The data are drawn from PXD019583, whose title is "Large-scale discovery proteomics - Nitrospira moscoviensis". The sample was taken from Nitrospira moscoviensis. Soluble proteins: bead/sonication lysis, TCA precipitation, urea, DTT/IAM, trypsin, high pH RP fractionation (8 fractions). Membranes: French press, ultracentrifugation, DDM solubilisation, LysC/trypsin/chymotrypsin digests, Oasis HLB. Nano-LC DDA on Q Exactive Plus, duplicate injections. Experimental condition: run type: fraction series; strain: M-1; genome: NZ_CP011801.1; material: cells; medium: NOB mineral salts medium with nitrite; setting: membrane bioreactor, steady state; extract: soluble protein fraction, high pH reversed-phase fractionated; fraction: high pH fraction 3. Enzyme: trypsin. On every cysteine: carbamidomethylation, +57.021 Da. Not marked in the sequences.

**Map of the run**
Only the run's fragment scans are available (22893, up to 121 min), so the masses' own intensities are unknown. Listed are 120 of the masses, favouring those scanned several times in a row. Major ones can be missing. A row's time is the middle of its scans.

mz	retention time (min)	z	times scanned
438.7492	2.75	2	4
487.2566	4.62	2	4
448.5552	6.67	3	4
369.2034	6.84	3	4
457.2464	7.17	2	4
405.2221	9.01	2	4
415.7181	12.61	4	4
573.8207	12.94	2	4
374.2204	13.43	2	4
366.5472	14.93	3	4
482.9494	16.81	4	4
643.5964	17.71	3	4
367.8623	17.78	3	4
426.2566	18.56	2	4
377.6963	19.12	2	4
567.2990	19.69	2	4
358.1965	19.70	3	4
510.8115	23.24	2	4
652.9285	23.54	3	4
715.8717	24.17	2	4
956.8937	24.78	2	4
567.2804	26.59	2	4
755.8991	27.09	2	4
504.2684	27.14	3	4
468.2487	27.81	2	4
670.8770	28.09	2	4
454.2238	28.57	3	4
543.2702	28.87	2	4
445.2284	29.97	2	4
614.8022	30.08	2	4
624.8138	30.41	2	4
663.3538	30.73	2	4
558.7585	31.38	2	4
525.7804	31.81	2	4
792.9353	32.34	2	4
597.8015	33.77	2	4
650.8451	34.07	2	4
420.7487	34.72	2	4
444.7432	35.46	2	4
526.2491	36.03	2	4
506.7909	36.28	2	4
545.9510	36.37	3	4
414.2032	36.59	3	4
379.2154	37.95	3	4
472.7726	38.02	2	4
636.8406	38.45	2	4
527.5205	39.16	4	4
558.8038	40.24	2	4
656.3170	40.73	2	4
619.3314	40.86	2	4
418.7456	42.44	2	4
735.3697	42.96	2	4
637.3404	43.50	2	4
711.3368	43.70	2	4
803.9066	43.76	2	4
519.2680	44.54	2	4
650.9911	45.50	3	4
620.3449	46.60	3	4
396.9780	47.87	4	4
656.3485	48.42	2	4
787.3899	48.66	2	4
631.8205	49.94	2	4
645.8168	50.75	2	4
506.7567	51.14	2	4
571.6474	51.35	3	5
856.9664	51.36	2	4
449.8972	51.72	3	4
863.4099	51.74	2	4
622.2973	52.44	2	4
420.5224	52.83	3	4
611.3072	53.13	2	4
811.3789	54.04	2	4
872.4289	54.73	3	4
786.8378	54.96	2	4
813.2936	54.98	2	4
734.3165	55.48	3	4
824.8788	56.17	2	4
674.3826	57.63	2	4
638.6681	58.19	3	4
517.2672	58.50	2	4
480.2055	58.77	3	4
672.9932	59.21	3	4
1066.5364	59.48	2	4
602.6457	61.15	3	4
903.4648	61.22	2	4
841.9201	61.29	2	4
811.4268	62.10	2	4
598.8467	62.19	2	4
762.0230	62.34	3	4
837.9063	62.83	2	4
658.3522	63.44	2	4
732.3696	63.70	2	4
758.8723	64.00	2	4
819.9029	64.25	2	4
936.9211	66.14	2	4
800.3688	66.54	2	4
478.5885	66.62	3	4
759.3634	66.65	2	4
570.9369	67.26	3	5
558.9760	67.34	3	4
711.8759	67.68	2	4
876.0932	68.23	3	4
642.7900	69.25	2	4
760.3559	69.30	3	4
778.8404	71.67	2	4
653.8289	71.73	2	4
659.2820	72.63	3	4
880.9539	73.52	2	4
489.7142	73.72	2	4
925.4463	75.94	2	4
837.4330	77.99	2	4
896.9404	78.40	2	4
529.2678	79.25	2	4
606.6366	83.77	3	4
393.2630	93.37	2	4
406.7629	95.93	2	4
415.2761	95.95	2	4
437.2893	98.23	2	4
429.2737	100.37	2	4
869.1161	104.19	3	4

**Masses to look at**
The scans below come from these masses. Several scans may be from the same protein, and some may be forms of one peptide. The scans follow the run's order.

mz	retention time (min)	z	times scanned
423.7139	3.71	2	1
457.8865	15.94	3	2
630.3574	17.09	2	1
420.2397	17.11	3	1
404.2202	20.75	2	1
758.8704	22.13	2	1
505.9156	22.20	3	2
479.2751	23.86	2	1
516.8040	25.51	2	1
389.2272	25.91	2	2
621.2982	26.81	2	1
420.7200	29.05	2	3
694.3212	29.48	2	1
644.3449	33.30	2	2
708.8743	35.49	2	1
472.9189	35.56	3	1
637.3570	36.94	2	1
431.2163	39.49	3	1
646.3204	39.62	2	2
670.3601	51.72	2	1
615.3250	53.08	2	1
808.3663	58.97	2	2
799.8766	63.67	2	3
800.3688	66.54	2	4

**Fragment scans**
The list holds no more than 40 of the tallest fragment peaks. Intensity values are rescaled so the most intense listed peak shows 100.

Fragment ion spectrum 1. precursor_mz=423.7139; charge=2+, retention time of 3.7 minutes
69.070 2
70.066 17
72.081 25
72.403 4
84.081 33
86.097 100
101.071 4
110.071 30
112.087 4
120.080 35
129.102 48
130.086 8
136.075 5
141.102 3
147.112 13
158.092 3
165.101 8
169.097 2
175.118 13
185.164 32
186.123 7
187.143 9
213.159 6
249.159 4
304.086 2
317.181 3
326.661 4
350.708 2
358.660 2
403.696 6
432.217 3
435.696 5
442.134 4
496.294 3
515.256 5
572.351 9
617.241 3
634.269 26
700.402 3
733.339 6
Labelled peaks: Imm-V at 72.081, Imm-L/I at 86.097, Imm-Q at 101.071, Imm-R-NH3 at 112.087, y1-NH3 at 158.092, y1 at 175.118, a2 at 185.164, b2 at 213.159, y6-NH3++ at 358.660, y5-NH3 at 617.241, y5 at 634.269, y6 at 733.339
Sequences that fit:
1) IVGNQCR - 90%
Protein: Right handed beta helix domain-containing protein (NITMOv2_0314, A0A0K2G816)

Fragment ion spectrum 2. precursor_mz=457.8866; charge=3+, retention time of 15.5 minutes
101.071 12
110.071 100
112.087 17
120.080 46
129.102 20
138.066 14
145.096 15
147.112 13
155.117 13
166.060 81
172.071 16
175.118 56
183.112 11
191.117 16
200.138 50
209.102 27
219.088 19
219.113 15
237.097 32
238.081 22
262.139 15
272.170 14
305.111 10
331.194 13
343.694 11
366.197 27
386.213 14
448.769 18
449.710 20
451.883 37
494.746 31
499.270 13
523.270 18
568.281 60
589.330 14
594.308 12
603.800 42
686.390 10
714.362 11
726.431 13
Labelled peaks: none
Sequences that fit: no peptide assigned

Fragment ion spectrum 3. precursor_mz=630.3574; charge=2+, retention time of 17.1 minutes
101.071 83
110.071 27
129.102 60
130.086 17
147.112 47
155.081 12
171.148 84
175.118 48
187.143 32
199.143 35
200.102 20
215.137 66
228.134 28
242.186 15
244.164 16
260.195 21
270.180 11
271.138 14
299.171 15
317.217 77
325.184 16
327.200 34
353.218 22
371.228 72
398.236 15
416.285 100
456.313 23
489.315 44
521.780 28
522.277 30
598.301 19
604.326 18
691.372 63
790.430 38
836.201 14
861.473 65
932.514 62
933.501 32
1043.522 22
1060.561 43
Labelled peaks: Imm-Q at 101.071, a2 at 171.148, y1 at 175.118, b2 at 199.143, QAA internal at 271.138, VQA internal at 299.171, b3 at 327.200, b4 at 398.236, y4 at 489.315, y10-H2O++ at 521.780, y10-NH3++ at 522.277, y5 at 604.326, y6 at 691.372, y7 at 790.430, y8 at 861.473, y9 at 932.514, y10-NH3 at 1043.522, y10 at 1060.561
Sequences that fit:
1) VVQAAVSDSVKR with an M+1 precursor - 99%
Protein: asparagine synthase (glutamine-hydrolyzing) (NITMOv2_3492, A0A0K2GGA1)

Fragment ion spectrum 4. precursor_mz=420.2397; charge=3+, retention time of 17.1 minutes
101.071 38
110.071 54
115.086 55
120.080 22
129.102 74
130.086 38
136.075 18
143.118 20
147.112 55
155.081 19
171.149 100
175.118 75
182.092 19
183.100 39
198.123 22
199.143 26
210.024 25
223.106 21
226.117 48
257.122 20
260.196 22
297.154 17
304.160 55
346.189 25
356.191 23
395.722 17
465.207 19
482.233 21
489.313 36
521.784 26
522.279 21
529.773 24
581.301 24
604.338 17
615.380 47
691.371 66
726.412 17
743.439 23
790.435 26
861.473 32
Labelled peaks: Imm-Q at 101.071, a2 at 171.149, y1 at 175.118, b2 at 199.143, y6++ at 346.189, y7++ at 395.722, y4 at 489.313, y10-H2O++ at 521.784, y10-NH3++ at 522.279, y5 at 604.338, y6 at 691.371, y7 at 790.435, y8 at 861.473
Sequences that fit:
1) VVQAAVSDSVKR - 99%
Protein: asparagine synthase (glutamine-hydrolyzing) (NITMOv2_3492, A0A0K2GGA1)

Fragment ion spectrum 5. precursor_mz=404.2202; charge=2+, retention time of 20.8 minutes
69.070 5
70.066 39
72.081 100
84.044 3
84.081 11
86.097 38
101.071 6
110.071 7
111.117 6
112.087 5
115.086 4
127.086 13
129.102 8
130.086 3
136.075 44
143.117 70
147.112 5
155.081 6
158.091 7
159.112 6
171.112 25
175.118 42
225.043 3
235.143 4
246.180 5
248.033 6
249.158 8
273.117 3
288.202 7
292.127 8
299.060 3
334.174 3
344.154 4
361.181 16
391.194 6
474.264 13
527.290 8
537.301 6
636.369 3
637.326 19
Labelled peaks: Imm-V at 72.081, Imm-E-H2O at 84.044, Imm-L/I at 86.097, Imm-R-NH3 at 112.087, Imm-Y at 136.075, a2 at 143.117, y1-NH3 at 158.091, b2 at 171.112, y1 at 175.118, b3 at 334.174, y3-NH3 at 344.154, y3 at 361.181, y4 at 474.264, y5 at 637.326
Sequences that fit:
1) AVYLGER - 95%
Protein: Putative lipopolysaccharide transport protein B: ATP-binding component of ABC superfamily (lptB, A0A0K2G9P8)

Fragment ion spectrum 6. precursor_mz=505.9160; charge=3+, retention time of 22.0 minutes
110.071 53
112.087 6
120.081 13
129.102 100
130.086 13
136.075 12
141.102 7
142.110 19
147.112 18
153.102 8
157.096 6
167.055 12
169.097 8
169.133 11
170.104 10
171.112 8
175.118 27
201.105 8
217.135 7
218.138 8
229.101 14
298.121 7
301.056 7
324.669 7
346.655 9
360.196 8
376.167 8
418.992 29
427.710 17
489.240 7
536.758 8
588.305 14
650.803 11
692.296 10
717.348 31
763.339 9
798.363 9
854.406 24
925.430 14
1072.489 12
Labelled peaks: Imm-H at 110.071, Imm-R-NH3 at 112.087, Imm-F at 120.081, b3++ at 157.096, y1 at 175.118, y3 at 360.196, PMF internal at 376.167, y7++ at 427.710, y4 at 489.240, y9++ at 536.758, y5 at 588.305, y11++ at 650.803, y6 at 717.348, y7 at 854.406
Sequences that fit:
1) KSPMFAHEVEGQR - 99%
Protein: UTP--glucose-1-phosphate uridylyltransferase (galU, A0A0K2GG59)

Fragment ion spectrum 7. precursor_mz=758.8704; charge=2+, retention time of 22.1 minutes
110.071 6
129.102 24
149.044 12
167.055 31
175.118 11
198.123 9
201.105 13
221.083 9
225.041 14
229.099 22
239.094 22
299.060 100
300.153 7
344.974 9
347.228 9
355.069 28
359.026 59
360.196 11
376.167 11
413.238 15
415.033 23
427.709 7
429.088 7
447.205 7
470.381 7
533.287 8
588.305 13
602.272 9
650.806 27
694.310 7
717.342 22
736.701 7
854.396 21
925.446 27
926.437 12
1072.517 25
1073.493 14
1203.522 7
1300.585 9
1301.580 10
Labelled peaks: Imm-H at 110.071, y1 at 175.118, b2-H2O at 198.123, y3 at 360.196, PMF internal at 376.167, y7++ at 427.709, PMFA internal at 447.205, y5 at 588.305, y10++ at 602.272, y11++ at 650.806, y12++ at 694.310, y6 at 717.342, y7 at 854.396, y8 at 925.446, y9 at 1072.517, y11 at 1300.585, y11 iso1 at 1301.580
Sequences that fit:
1) KSPMFAHEVEGQR with an M+1 precursor - 99%
Protein: UTP--glucose-1-phosphate uridylyltransferase (galU, A0A0K2GG59)

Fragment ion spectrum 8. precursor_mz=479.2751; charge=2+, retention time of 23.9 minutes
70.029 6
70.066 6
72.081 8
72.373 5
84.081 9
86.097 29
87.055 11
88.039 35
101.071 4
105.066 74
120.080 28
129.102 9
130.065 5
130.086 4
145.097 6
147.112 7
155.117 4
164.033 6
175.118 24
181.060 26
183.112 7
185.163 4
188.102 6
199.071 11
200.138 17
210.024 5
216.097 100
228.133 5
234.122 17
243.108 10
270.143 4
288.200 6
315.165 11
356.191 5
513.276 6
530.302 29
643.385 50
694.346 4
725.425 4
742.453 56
Labelled peaks: Imm-V at 72.081, Imm-L/I at 86.097, Imm-N at 87.055, Imm-Q at 101.071, y1 at 175.118, a2 at 188.102, b2-NH3 at 199.071, QV-CO internal at 200.138, b2 at 216.097, QV internal at 228.133, NQ internal at 243.108, y2 at 288.200, b3 at 315.165, LNQ internal at 356.191, y4-NH3 at 513.276, y4 at 530.302, y5 at 643.385, y6-NH3 at 725.425, y6 at 742.453
Sequences that fit:
1) SQVLNQIR - 99%
Protein: UTP--glucose-1-phosphate uridylyltransferase (galU, A0A0K2GG59)

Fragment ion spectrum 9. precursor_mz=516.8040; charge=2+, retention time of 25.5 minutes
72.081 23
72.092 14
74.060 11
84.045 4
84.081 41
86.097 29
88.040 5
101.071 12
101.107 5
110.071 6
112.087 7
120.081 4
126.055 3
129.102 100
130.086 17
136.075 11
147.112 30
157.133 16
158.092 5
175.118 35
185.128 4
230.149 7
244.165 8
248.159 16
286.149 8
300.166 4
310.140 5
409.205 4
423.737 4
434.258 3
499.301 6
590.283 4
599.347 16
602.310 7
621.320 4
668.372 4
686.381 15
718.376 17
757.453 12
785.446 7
Labelled peaks: Imm-V at 72.081, Imm-T at 74.060, Imm-K-NH3 at 84.081, Imm-L/I at 86.097, Imm-D at 88.040, Imm-K at 101.107, Imm-R-NH3 at 112.087, y1-H2O at 129.102, y1-NH3 at 130.086, y1 at 147.112, y2-H2O at 230.149, y2 at 248.159, y4 at 434.258, b5 at 599.347, b6-H2O at 668.372, b6 at 686.381, a7 at 757.453, b7 at 785.446
Sequences that fit:
1) RLTLDSVTK - 99%
Protein: Lipoprotein LPP20-like domain-containing protein (NITMOv2_3175, A0A0K2GFE9)

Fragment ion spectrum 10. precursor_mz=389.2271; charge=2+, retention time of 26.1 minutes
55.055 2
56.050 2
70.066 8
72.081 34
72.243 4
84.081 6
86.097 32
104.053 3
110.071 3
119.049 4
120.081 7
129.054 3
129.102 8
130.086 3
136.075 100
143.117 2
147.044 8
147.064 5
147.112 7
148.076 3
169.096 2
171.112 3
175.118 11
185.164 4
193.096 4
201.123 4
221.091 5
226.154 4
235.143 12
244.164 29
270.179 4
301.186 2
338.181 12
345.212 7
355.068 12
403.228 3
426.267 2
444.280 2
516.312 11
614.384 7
Labelled peaks: Imm-P at 70.066, Imm-V at 72.081, Imm-K-NH3 at 84.081, Imm-L/I at 86.097, y1-H2O at 129.102, y1-NH3 at 130.086, Imm-Y at 136.075, GI-CO internal at 143.117, y1 at 147.112, GI internal at 171.112, a2 at 193.096, VT internal at 201.123, b2 at 221.091, y2-H2O at 226.154, y2 at 244.164, y5-H2O++ at 270.179, y3 at 345.212, y4-H2O at 426.267, y4 at 444.280, y6 at 614.384
Sequences that fit:
1) YGIVTPK - 99%
Protein: UTP--glucose-1-phosphate uridylyltransferase (galU, A0A0K2GG59)

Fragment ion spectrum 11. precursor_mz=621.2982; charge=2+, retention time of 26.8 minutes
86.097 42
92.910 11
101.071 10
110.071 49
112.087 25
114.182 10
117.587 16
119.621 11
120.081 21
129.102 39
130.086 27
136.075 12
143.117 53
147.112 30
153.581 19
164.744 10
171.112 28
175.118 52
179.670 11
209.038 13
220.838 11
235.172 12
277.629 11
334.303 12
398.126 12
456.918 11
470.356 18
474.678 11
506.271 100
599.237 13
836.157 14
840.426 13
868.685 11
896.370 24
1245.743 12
Labelled peaks: none
Sequences that fit: unassigned

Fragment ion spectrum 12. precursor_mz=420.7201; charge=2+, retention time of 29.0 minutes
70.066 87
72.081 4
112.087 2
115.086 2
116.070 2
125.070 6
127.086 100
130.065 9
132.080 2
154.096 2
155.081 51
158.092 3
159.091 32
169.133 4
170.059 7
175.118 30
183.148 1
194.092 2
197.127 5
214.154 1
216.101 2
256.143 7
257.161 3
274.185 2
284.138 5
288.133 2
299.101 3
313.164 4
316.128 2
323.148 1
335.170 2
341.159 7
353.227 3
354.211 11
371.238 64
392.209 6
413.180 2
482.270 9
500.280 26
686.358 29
Labelled peaks: Imm-P at 70.066, Imm-V at 72.081, Imm-R-NH3 at 112.087, a2 at 127.086, b2 at 155.081, y1-NH3 at 158.092, Imm-W at 159.091, PV-CO internal at 169.133, y1 at 175.118, PV internal at 197.127, PW-CO internal at 256.143, y2-NH3 at 257.161, y2 at 274.185, PW internal at 284.138, WE-CO internal at 288.133, a3 at 313.164, WE internal at 316.128, b3-H2O at 323.148, y5-NH3++ at 335.170, b3 at 341.159, y3-H2O at 353.227, y3-NH3 at 354.211, y3 at 371.238, y6++ at 392.209, PWE internal at 413.180, y4-H2O at 482.270, y4 at 500.280, y5 at 686.358
Sequences that fit:
1) GPWEPVR - 99%
Protein: Putative Nitrite oxidoreductase, alpha subunit (NITMOv2_4538, A0A0K2GJY5)

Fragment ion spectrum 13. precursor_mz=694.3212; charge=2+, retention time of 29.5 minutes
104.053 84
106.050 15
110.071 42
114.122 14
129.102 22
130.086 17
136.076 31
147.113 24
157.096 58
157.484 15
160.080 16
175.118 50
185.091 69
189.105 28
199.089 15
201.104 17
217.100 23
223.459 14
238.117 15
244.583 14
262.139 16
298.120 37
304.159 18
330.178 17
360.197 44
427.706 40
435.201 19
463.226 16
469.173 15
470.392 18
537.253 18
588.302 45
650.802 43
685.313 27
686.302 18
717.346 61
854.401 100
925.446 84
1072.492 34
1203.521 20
Relative to scan 6, this peptide measures about 128.10 Da lighter. Shared peaks include that scan's y1, y3, y5, y6, y7, y7++ and y11++.
Labelled peaks: Imm-M at 104.053, Imm-H at 110.071, a2 at 157.096, y1 at 175.118, b2 at 185.091, b3-H2O at 298.120, y3 at 360.197, y7++ at 427.706, y8++ at 463.226, y5 at 588.302, y11++ at 650.802, precursor-H2O++ at 685.313, y6 at 717.346, y7 at 854.401, y8 at 925.446, y9 at 1072.492
Sequences that fit:
1) SPMFAHEVEGQR - 99%
Protein: UTP--glucose-1-phosphate uridylyltransferase (galU, A0A0K2GG59)

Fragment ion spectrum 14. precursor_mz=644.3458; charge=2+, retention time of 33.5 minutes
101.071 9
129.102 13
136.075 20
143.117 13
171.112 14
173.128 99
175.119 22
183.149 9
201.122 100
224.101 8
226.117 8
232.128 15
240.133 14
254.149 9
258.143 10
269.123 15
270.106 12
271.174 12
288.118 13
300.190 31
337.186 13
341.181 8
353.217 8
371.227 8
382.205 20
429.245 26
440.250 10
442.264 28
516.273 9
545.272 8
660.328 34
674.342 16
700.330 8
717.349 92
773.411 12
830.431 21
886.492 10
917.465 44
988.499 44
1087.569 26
Labelled peaks: VA-CO internal at 143.117, VA internal at 171.112, a2 at 173.128, y1 at 175.119, b2 at 201.122, VAS-H2O internal at 240.133, VAS internal at 258.143, ASE-H2O internal at 270.106, ASE internal at 288.118, b3 at 300.190, b4-H2O at 353.217, b4 at 371.227, b5-H2O at 440.250, y6 at 660.328, y7 at 717.349, y8 at 830.431, y9 at 917.465, y10 at 988.499, y11 at 1087.569
Sequences that fit:
1) TVVASIGPTASER - 99%
Protein: Putative Uroporphyrinogen III synthase HemD (NITMOv2_4528, A0A0K2GJX4)

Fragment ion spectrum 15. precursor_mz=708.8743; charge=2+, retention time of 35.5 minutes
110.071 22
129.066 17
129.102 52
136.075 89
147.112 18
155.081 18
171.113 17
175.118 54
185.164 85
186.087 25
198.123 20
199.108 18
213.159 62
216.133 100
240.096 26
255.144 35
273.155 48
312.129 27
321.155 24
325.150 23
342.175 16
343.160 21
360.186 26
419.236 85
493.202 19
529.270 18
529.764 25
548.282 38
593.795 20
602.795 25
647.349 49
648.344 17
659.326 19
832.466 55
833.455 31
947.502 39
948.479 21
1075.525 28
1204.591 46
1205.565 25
Labelled peaks: y1 at 175.118, a2 at 185.164, b2 at 213.159, y3 at 419.236, y9-H2O++ at 529.270, y9-NH3++ at 529.764, y4 at 548.282, y10-H2O++ at 593.795, y10++ at 602.795, y5 at 647.349, y7 at 832.466, y10 at 1204.591
Sequences that fit:
1) VLEQDGKVEPFR - 99%
Protein: Putative Uroporphyrinogen III synthase HemD (NITMOv2_4528, A0A0K2GJX4)

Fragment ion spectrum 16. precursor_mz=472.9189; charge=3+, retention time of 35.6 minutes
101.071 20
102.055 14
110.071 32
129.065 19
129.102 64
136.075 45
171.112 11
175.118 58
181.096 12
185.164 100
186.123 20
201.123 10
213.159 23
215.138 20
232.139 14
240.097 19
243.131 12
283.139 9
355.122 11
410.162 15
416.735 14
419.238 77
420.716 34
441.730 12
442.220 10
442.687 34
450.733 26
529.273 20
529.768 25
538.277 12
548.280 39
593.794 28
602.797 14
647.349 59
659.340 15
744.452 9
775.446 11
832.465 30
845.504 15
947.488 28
Same neutral mass as scan 15, in a different charge state and at about the same time. Recurring here: scan 15's b2, y1, y3, y4, y5, y7 and y10++.
Labelled peaks: Imm-Q at 101.071, Imm-E at 102.055, y1 at 175.118, a2 at 185.164, GK internal at 186.123, b2 at 213.159, LE-CO internal at 215.138, LE internal at 243.131, y7++ at 416.735, y3 at 419.238, y9-H2O++ at 529.273, y9-NH3++ at 529.768, y9++ at 538.277, y4 at 548.280, y10-H2O++ at 593.794, y10++ at 602.797, y5 at 647.349, y11++ at 659.340, y6 at 775.446, y7 at 832.465, y8 at 947.488
Sequences that fit:
1) VLEQDGKVEPFR - 99%
Protein: Putative Uroporphyrinogen III synthase HemD (NITMOv2_4528, A0A0K2GJX4)

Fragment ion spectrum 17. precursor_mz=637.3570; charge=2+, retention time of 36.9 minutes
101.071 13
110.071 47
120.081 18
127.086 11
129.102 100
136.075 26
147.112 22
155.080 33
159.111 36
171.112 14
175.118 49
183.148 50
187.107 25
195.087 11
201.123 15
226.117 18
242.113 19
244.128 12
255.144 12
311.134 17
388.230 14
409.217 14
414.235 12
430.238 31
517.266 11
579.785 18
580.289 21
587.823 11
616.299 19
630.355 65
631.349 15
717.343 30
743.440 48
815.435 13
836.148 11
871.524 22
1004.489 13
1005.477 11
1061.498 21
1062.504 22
Labelled peaks: a2 at 159.111, y1 at 175.118, b2 at 187.107, y3 at 388.230, y10++ at 587.823, y5 at 630.355, y6 at 743.440
Sequences that fit:
1) VSTDKILENVR - 99%
Protein: Lipoprotein LPP20-like domain-containing protein (NITMOv2_3175, A0A0K2GFE9)

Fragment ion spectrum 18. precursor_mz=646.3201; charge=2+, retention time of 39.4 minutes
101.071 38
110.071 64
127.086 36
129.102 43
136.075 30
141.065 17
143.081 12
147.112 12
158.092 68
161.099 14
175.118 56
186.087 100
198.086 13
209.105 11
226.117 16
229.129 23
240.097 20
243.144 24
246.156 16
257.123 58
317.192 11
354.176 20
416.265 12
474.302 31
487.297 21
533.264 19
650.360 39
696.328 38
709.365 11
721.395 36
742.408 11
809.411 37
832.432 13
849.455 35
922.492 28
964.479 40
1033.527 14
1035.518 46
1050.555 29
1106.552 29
Labelled peaks: Imm-Q at 101.071, Imm-Y at 136.075, AA internal at 143.081, a2 at 158.092, y1 at 175.118, b2 at 186.087, a3 at 229.129, b3-NH3 at 240.097, y2 at 246.156, b3 at 257.123, y5 at 487.297, y6 at 650.360, y7 at 721.395, y8-NH3 at 832.432, y8 at 849.455, y9 at 964.479, y10 at 1035.518, y11 at 1106.552
Sequences that fit:
1) NAAADQAYAAVAR - 99%
Protein: Lipoprotein LPP20-like domain-containing protein (NITMOv2_3175, A0A0K2GFE9)

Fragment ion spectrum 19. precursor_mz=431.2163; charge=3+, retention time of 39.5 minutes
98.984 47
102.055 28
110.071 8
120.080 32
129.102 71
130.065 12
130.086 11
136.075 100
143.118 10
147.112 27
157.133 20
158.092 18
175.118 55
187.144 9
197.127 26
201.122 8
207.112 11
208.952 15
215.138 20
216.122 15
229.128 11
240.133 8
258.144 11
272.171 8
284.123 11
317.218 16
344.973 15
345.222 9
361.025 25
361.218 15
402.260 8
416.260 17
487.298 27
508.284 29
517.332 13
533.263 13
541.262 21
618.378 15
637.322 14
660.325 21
Labelled peaks: Imm-Y at 136.075, a2 at 158.092, y1 at 175.118, a3 at 229.128, y3 at 345.222, y4 at 416.260, y5 at 487.298
Sequences that fit:
1) NAAADQAYAAVAR - 90%
Protein: Lipoprotein LPP20-like domain-containing protein (NITMOv2_3175, A0A0K2GFE9)

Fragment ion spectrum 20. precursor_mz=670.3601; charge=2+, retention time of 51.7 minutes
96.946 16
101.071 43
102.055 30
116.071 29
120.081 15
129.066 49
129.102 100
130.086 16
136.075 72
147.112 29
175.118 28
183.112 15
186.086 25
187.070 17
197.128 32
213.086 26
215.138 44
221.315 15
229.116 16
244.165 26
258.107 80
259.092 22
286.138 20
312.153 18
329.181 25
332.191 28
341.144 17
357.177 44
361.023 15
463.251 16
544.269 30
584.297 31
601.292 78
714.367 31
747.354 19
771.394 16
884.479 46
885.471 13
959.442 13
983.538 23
Labelled peaks: a2 at 101.071, Imm-E at 102.055, b2 at 129.066, y1-H2O at 129.102, y1-NH3 at 130.086, y1 at 147.112, GAG internal at 186.086, GE internal at 187.070, PN(+0.98) internal at 213.086, EV internal at 229.116, b3 at 258.107, GEV internal at 286.138, a4 at 329.181, y4 at 332.191, PN(+0.98)GA internal at 341.144, b4 at 357.177, y6 at 544.269, y7 at 601.292, y8 at 714.367, y10 at 884.479, y11 at 983.538
Sequences that fit:
1) AGEVVGLLGPN(+0.98)GAGK - 98%
Protein: Putative lipopolysaccharide transport protein B: ATP-binding component of ABC superfamily (lptB, A0A0K2G9P8)

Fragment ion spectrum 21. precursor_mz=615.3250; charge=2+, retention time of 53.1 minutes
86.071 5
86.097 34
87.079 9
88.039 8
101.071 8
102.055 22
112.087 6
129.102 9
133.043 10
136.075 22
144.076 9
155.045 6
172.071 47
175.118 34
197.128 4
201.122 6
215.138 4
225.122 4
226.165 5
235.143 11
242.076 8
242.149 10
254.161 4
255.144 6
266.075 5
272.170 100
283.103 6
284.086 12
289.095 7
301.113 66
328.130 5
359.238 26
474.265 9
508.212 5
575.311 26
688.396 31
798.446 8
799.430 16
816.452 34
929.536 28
Labelled peaks: Imm-L/I at 86.097, Imm-D at 88.039, Imm-Q at 101.071, Imm-E at 102.055, Imm-R-NH3 at 112.087, a2 at 144.076, b2-NH3 at 155.045, b2 at 172.071, y1 at 175.118, LT-H2O internal at 197.128, LT internal at 215.138, IQ internal at 242.149, b3-H2O at 283.103, b3-NH3 at 284.086, b3 at 301.113, y3 at 359.238, y4 at 474.265, y5 at 575.311, y6 at 688.396, y7-H2O at 798.446, y7-NH3 at 799.430, y7 at 816.452, y8 at 929.536
Sequences that fit:
1) NGEIQLTDALR - 99%
Protein: UTP--glucose-1-phosphate uridylyltransferase (galU, A0A0K2GG59)

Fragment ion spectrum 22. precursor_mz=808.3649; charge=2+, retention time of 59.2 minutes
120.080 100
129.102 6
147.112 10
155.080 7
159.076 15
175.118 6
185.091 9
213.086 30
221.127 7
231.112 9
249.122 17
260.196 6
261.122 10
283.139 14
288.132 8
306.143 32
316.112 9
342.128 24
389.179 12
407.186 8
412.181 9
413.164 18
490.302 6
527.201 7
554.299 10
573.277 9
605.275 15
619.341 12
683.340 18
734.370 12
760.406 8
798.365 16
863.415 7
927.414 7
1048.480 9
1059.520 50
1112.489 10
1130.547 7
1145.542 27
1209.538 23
Labelled peaks: Imm-F at 120.080, y1-H2O at 129.102, y1 at 147.112, PG internal at 155.080, b2 at 159.076, FT-CO internal at 221.127, FT-H2O internal at 231.112, FT internal at 249.122, y2 at 260.196, PGQ internal at 283.139, b3-H2O at 288.132, b3 at 306.143, b4-H2O at 389.179, b4 at 407.186, PGQE internal at 412.181, y4-CH4SO at 490.302, y4 at 554.299, y10-CH4SO++ at 573.277, y10++ at 605.275, y5-CH4SO at 619.341, y5 at 683.340, y6-CH4SO at 734.370, y6 at 798.365, y7-CH4SO at 863.415, y7 at 927.414, y9 at 1112.489, y10-CH4SO at 1145.542, y10 at 1209.538
Sequences that fit:
1) TGFTPGQEN(+0.98)EFM(+15.99)IK - 99%
Protein: Putative Nitrite oxidoreductase, alpha subunit (NITMOv2_4538, A0A0K2GJY5)

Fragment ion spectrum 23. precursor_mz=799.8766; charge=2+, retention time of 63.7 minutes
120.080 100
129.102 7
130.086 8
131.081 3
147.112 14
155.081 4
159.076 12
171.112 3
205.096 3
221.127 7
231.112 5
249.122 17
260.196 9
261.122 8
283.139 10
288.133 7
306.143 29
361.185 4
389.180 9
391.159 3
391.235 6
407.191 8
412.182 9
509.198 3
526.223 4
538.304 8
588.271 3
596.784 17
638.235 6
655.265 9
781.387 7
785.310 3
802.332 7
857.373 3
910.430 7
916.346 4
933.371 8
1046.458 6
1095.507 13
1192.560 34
Against scan 22, this peptide measures about 16.98 Da lighter. The peaks in common include scan 22's b2, b3, b4, y1 and y2. Shifted by that mass, divided by the ion's charge: scan 22's y6 to 781.387, y7 to 910.430, y9 to 1095.507, y10 to 1192.560, y10++ to 596.784.
Labelled peaks: Imm-F at 120.080, y1-H2O at 129.102, y1-NH3 at 130.086, a2 at 131.081, y1 at 147.112, PG internal at 155.081, b2 at 159.076, GF internal at 205.096, FT-CO internal at 221.127, FT-H2O internal at 231.112, FT internal at 249.122, y2 at 260.196, PGQ internal at 283.139, b3-H2O at 288.133, b3 at 306.143, b4-H2O at 389.180, NEF internal at 391.159, y3 at 391.235, b4 at 407.191, PGQE internal at 412.182, PGQEN internal at 526.223, y4 at 538.304, y10-NH3++ at 588.271, y10++ at 596.784, PGQENE internal at 655.265, y6 at 781.387, y7 at 910.430, y9 at 1095.507, y10 at 1192.560
Sequences that fit:
1) TGFTPGQENEFMIK - 99%
Protein: Putative Nitrite oxidoreductase, alpha subunit (NITMOv2_4538, A0A0K2GJY5)

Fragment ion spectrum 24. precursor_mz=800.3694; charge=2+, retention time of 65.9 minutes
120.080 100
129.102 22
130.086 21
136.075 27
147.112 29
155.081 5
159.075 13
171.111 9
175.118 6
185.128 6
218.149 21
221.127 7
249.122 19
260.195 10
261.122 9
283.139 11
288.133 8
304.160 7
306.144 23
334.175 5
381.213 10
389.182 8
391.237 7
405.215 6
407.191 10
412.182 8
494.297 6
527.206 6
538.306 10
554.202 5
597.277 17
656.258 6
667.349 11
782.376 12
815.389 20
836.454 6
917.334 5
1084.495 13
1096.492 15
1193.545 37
Relative to scan 23, the neutral mass is about 0.99 Da heavier. The peaks in common include scan 23's b2, b3, b4, y1, y2, y3 and y4. Moved by the same mass, divided by the ion's charge: scan 23's y6 to 782.376, y9 to 1096.492, y10 to 1193.545, y10++ to 597.277.
Labelled peaks: Imm-F at 120.080, y1-H2O at 129.102, y1-NH3 at 130.086, y1 at 147.112, PG internal at 155.081, b2 at 159.075, FT-CO internal at 221.127, FT internal at 249.122, y2 at 260.195, PGQ internal at 283.139, b3-H2O at 288.133, b3 at 306.144, b4-H2O at 389.182, y3 at 391.237, b4 at 407.191, PGQE internal at 412.182, PGQEN(+0.98) internal at 527.206, y4 at 538.306, y10++ at 597.277, y5 at 667.349, y6 at 782.376, y9 at 1096.492, y10 at 1193.545
Sequences that fit:
1) TGFTPGQEN(+0.98)EFMIK - 98%
Protein: Putative Nitrite oxidoreductase, alpha subunit (NITMOv2_4538, A0A0K2GJY5)

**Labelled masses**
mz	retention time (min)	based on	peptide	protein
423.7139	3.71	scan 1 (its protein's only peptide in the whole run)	IVGNQCR	Right handed beta helix domain-containing protein (A0A0K2G816) (rests on one peptide)
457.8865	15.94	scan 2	no label	-
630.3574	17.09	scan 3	VVQAAVSDSVKR with an M+1 precursor	asparagine synthase (glutamine-hydrolyzing) (A0A0K2GGA1)
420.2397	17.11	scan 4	VVQAAVSDSVKR	asparagine synthase (glutamine-hydrolyzing) (A0A0K2GGA1)
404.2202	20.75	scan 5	AVYLGER	lptB
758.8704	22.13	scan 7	KSPMFAHEVEGQR with an M+1 precursor	galU
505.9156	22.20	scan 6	KSPMFAHEVEGQR	galU
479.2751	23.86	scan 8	SQVLNQIR	galU
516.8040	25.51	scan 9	RLTLDSVTK	Lipoprotein LPP20-like domain-containing protein (A0A0K2GFE9)
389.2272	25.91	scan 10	YGIVTPK	galU
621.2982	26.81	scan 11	no label	-
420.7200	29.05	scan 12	GPWEPVR	Putative Nitrite oxidoreductase, alpha subunit (A0A0K2GJY5)
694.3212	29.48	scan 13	SPMFAHEVEGQR	galU
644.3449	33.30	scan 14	TVVASIGPTASER	Putative Uroporphyrinogen III synthase HemD (A0A0K2GJX4)
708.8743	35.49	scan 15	VLEQDGKVEPFR	Putative Uroporphyrinogen III synthase HemD (A0A0K2GJX4)
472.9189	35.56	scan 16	VLEQDGKVEPFR	Putative Uroporphyrinogen III synthase HemD (A0A0K2GJX4)
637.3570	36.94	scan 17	VSTDKILENVR	Lipoprotein LPP20-like domain-containing protein (A0A0K2GFE9)
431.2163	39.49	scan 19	NAAADQAYAAVAR	Lipoprotein LPP20-like domain-containing protein (A0A0K2GFE9)
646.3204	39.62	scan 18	NAAADQAYAAVAR	Lipoprotein LPP20-like domain-containing protein (A0A0K2GFE9)
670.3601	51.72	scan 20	AGEVVGLLGPN(+0.98)GAGK	lptB
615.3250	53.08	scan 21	NGEIQLTDALR	galU
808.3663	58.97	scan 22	TGFTPGQEN(+0.98)EFM(+15.99)IK	Putative Nitrite oxidoreductase, alpha subunit (A0A0K2GJY5)
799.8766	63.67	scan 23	TGFTPGQENEFMIK	Putative Nitrite oxidoreductase, alpha subunit (A0A0K2GJY5)
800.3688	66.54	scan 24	TGFTPGQEN(+0.98)EFMIK	Putative Nitrite oxidoreductase, alpha subunit (A0A0K2GJY5)

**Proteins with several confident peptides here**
- Scans 5 and 20: 2 peptides of Putative lipopolysaccharide transport protein B: ATP-binding component of ABC superfamily (lptB, A0A0K2G9P8). These scans cover residues 48-62 and 251-257 of its 260 residues.
- Scans 6, 7, 8, 10, 13 and 21: 5 peptides of UTP--glucose-1-phosphate uridylyltransferase (galU, A0A0K2GG59). These scans cover residues 85-92, 171-177, 226-236 and 241-253 of its 297 residues.
- Scans 9, 17, 18 and 19: 3 peptides of Lipoprotein LPP20-like domain-containing protein (NITMOv2_3175, A0A0K2GFE9). These scans cover residues 59-71 and 101-120 of its 376 residues.
- Scans 12, 22, 23 and 24: 2 peptides of Putative Nitrite oxidoreductase, alpha subunit (NITMOv2_4538, A0A0K2GJY5). These scans cover residues 1114-1134 of its 1145 residues.
- Scans 14, 15 and 16: 2 peptides of Putative Uroporphyrinogen III synthase HemD (NITMOv2_4528, A0A0K2GJX4). These scans cover residues 214-225 and 231-243 of its 279 residues.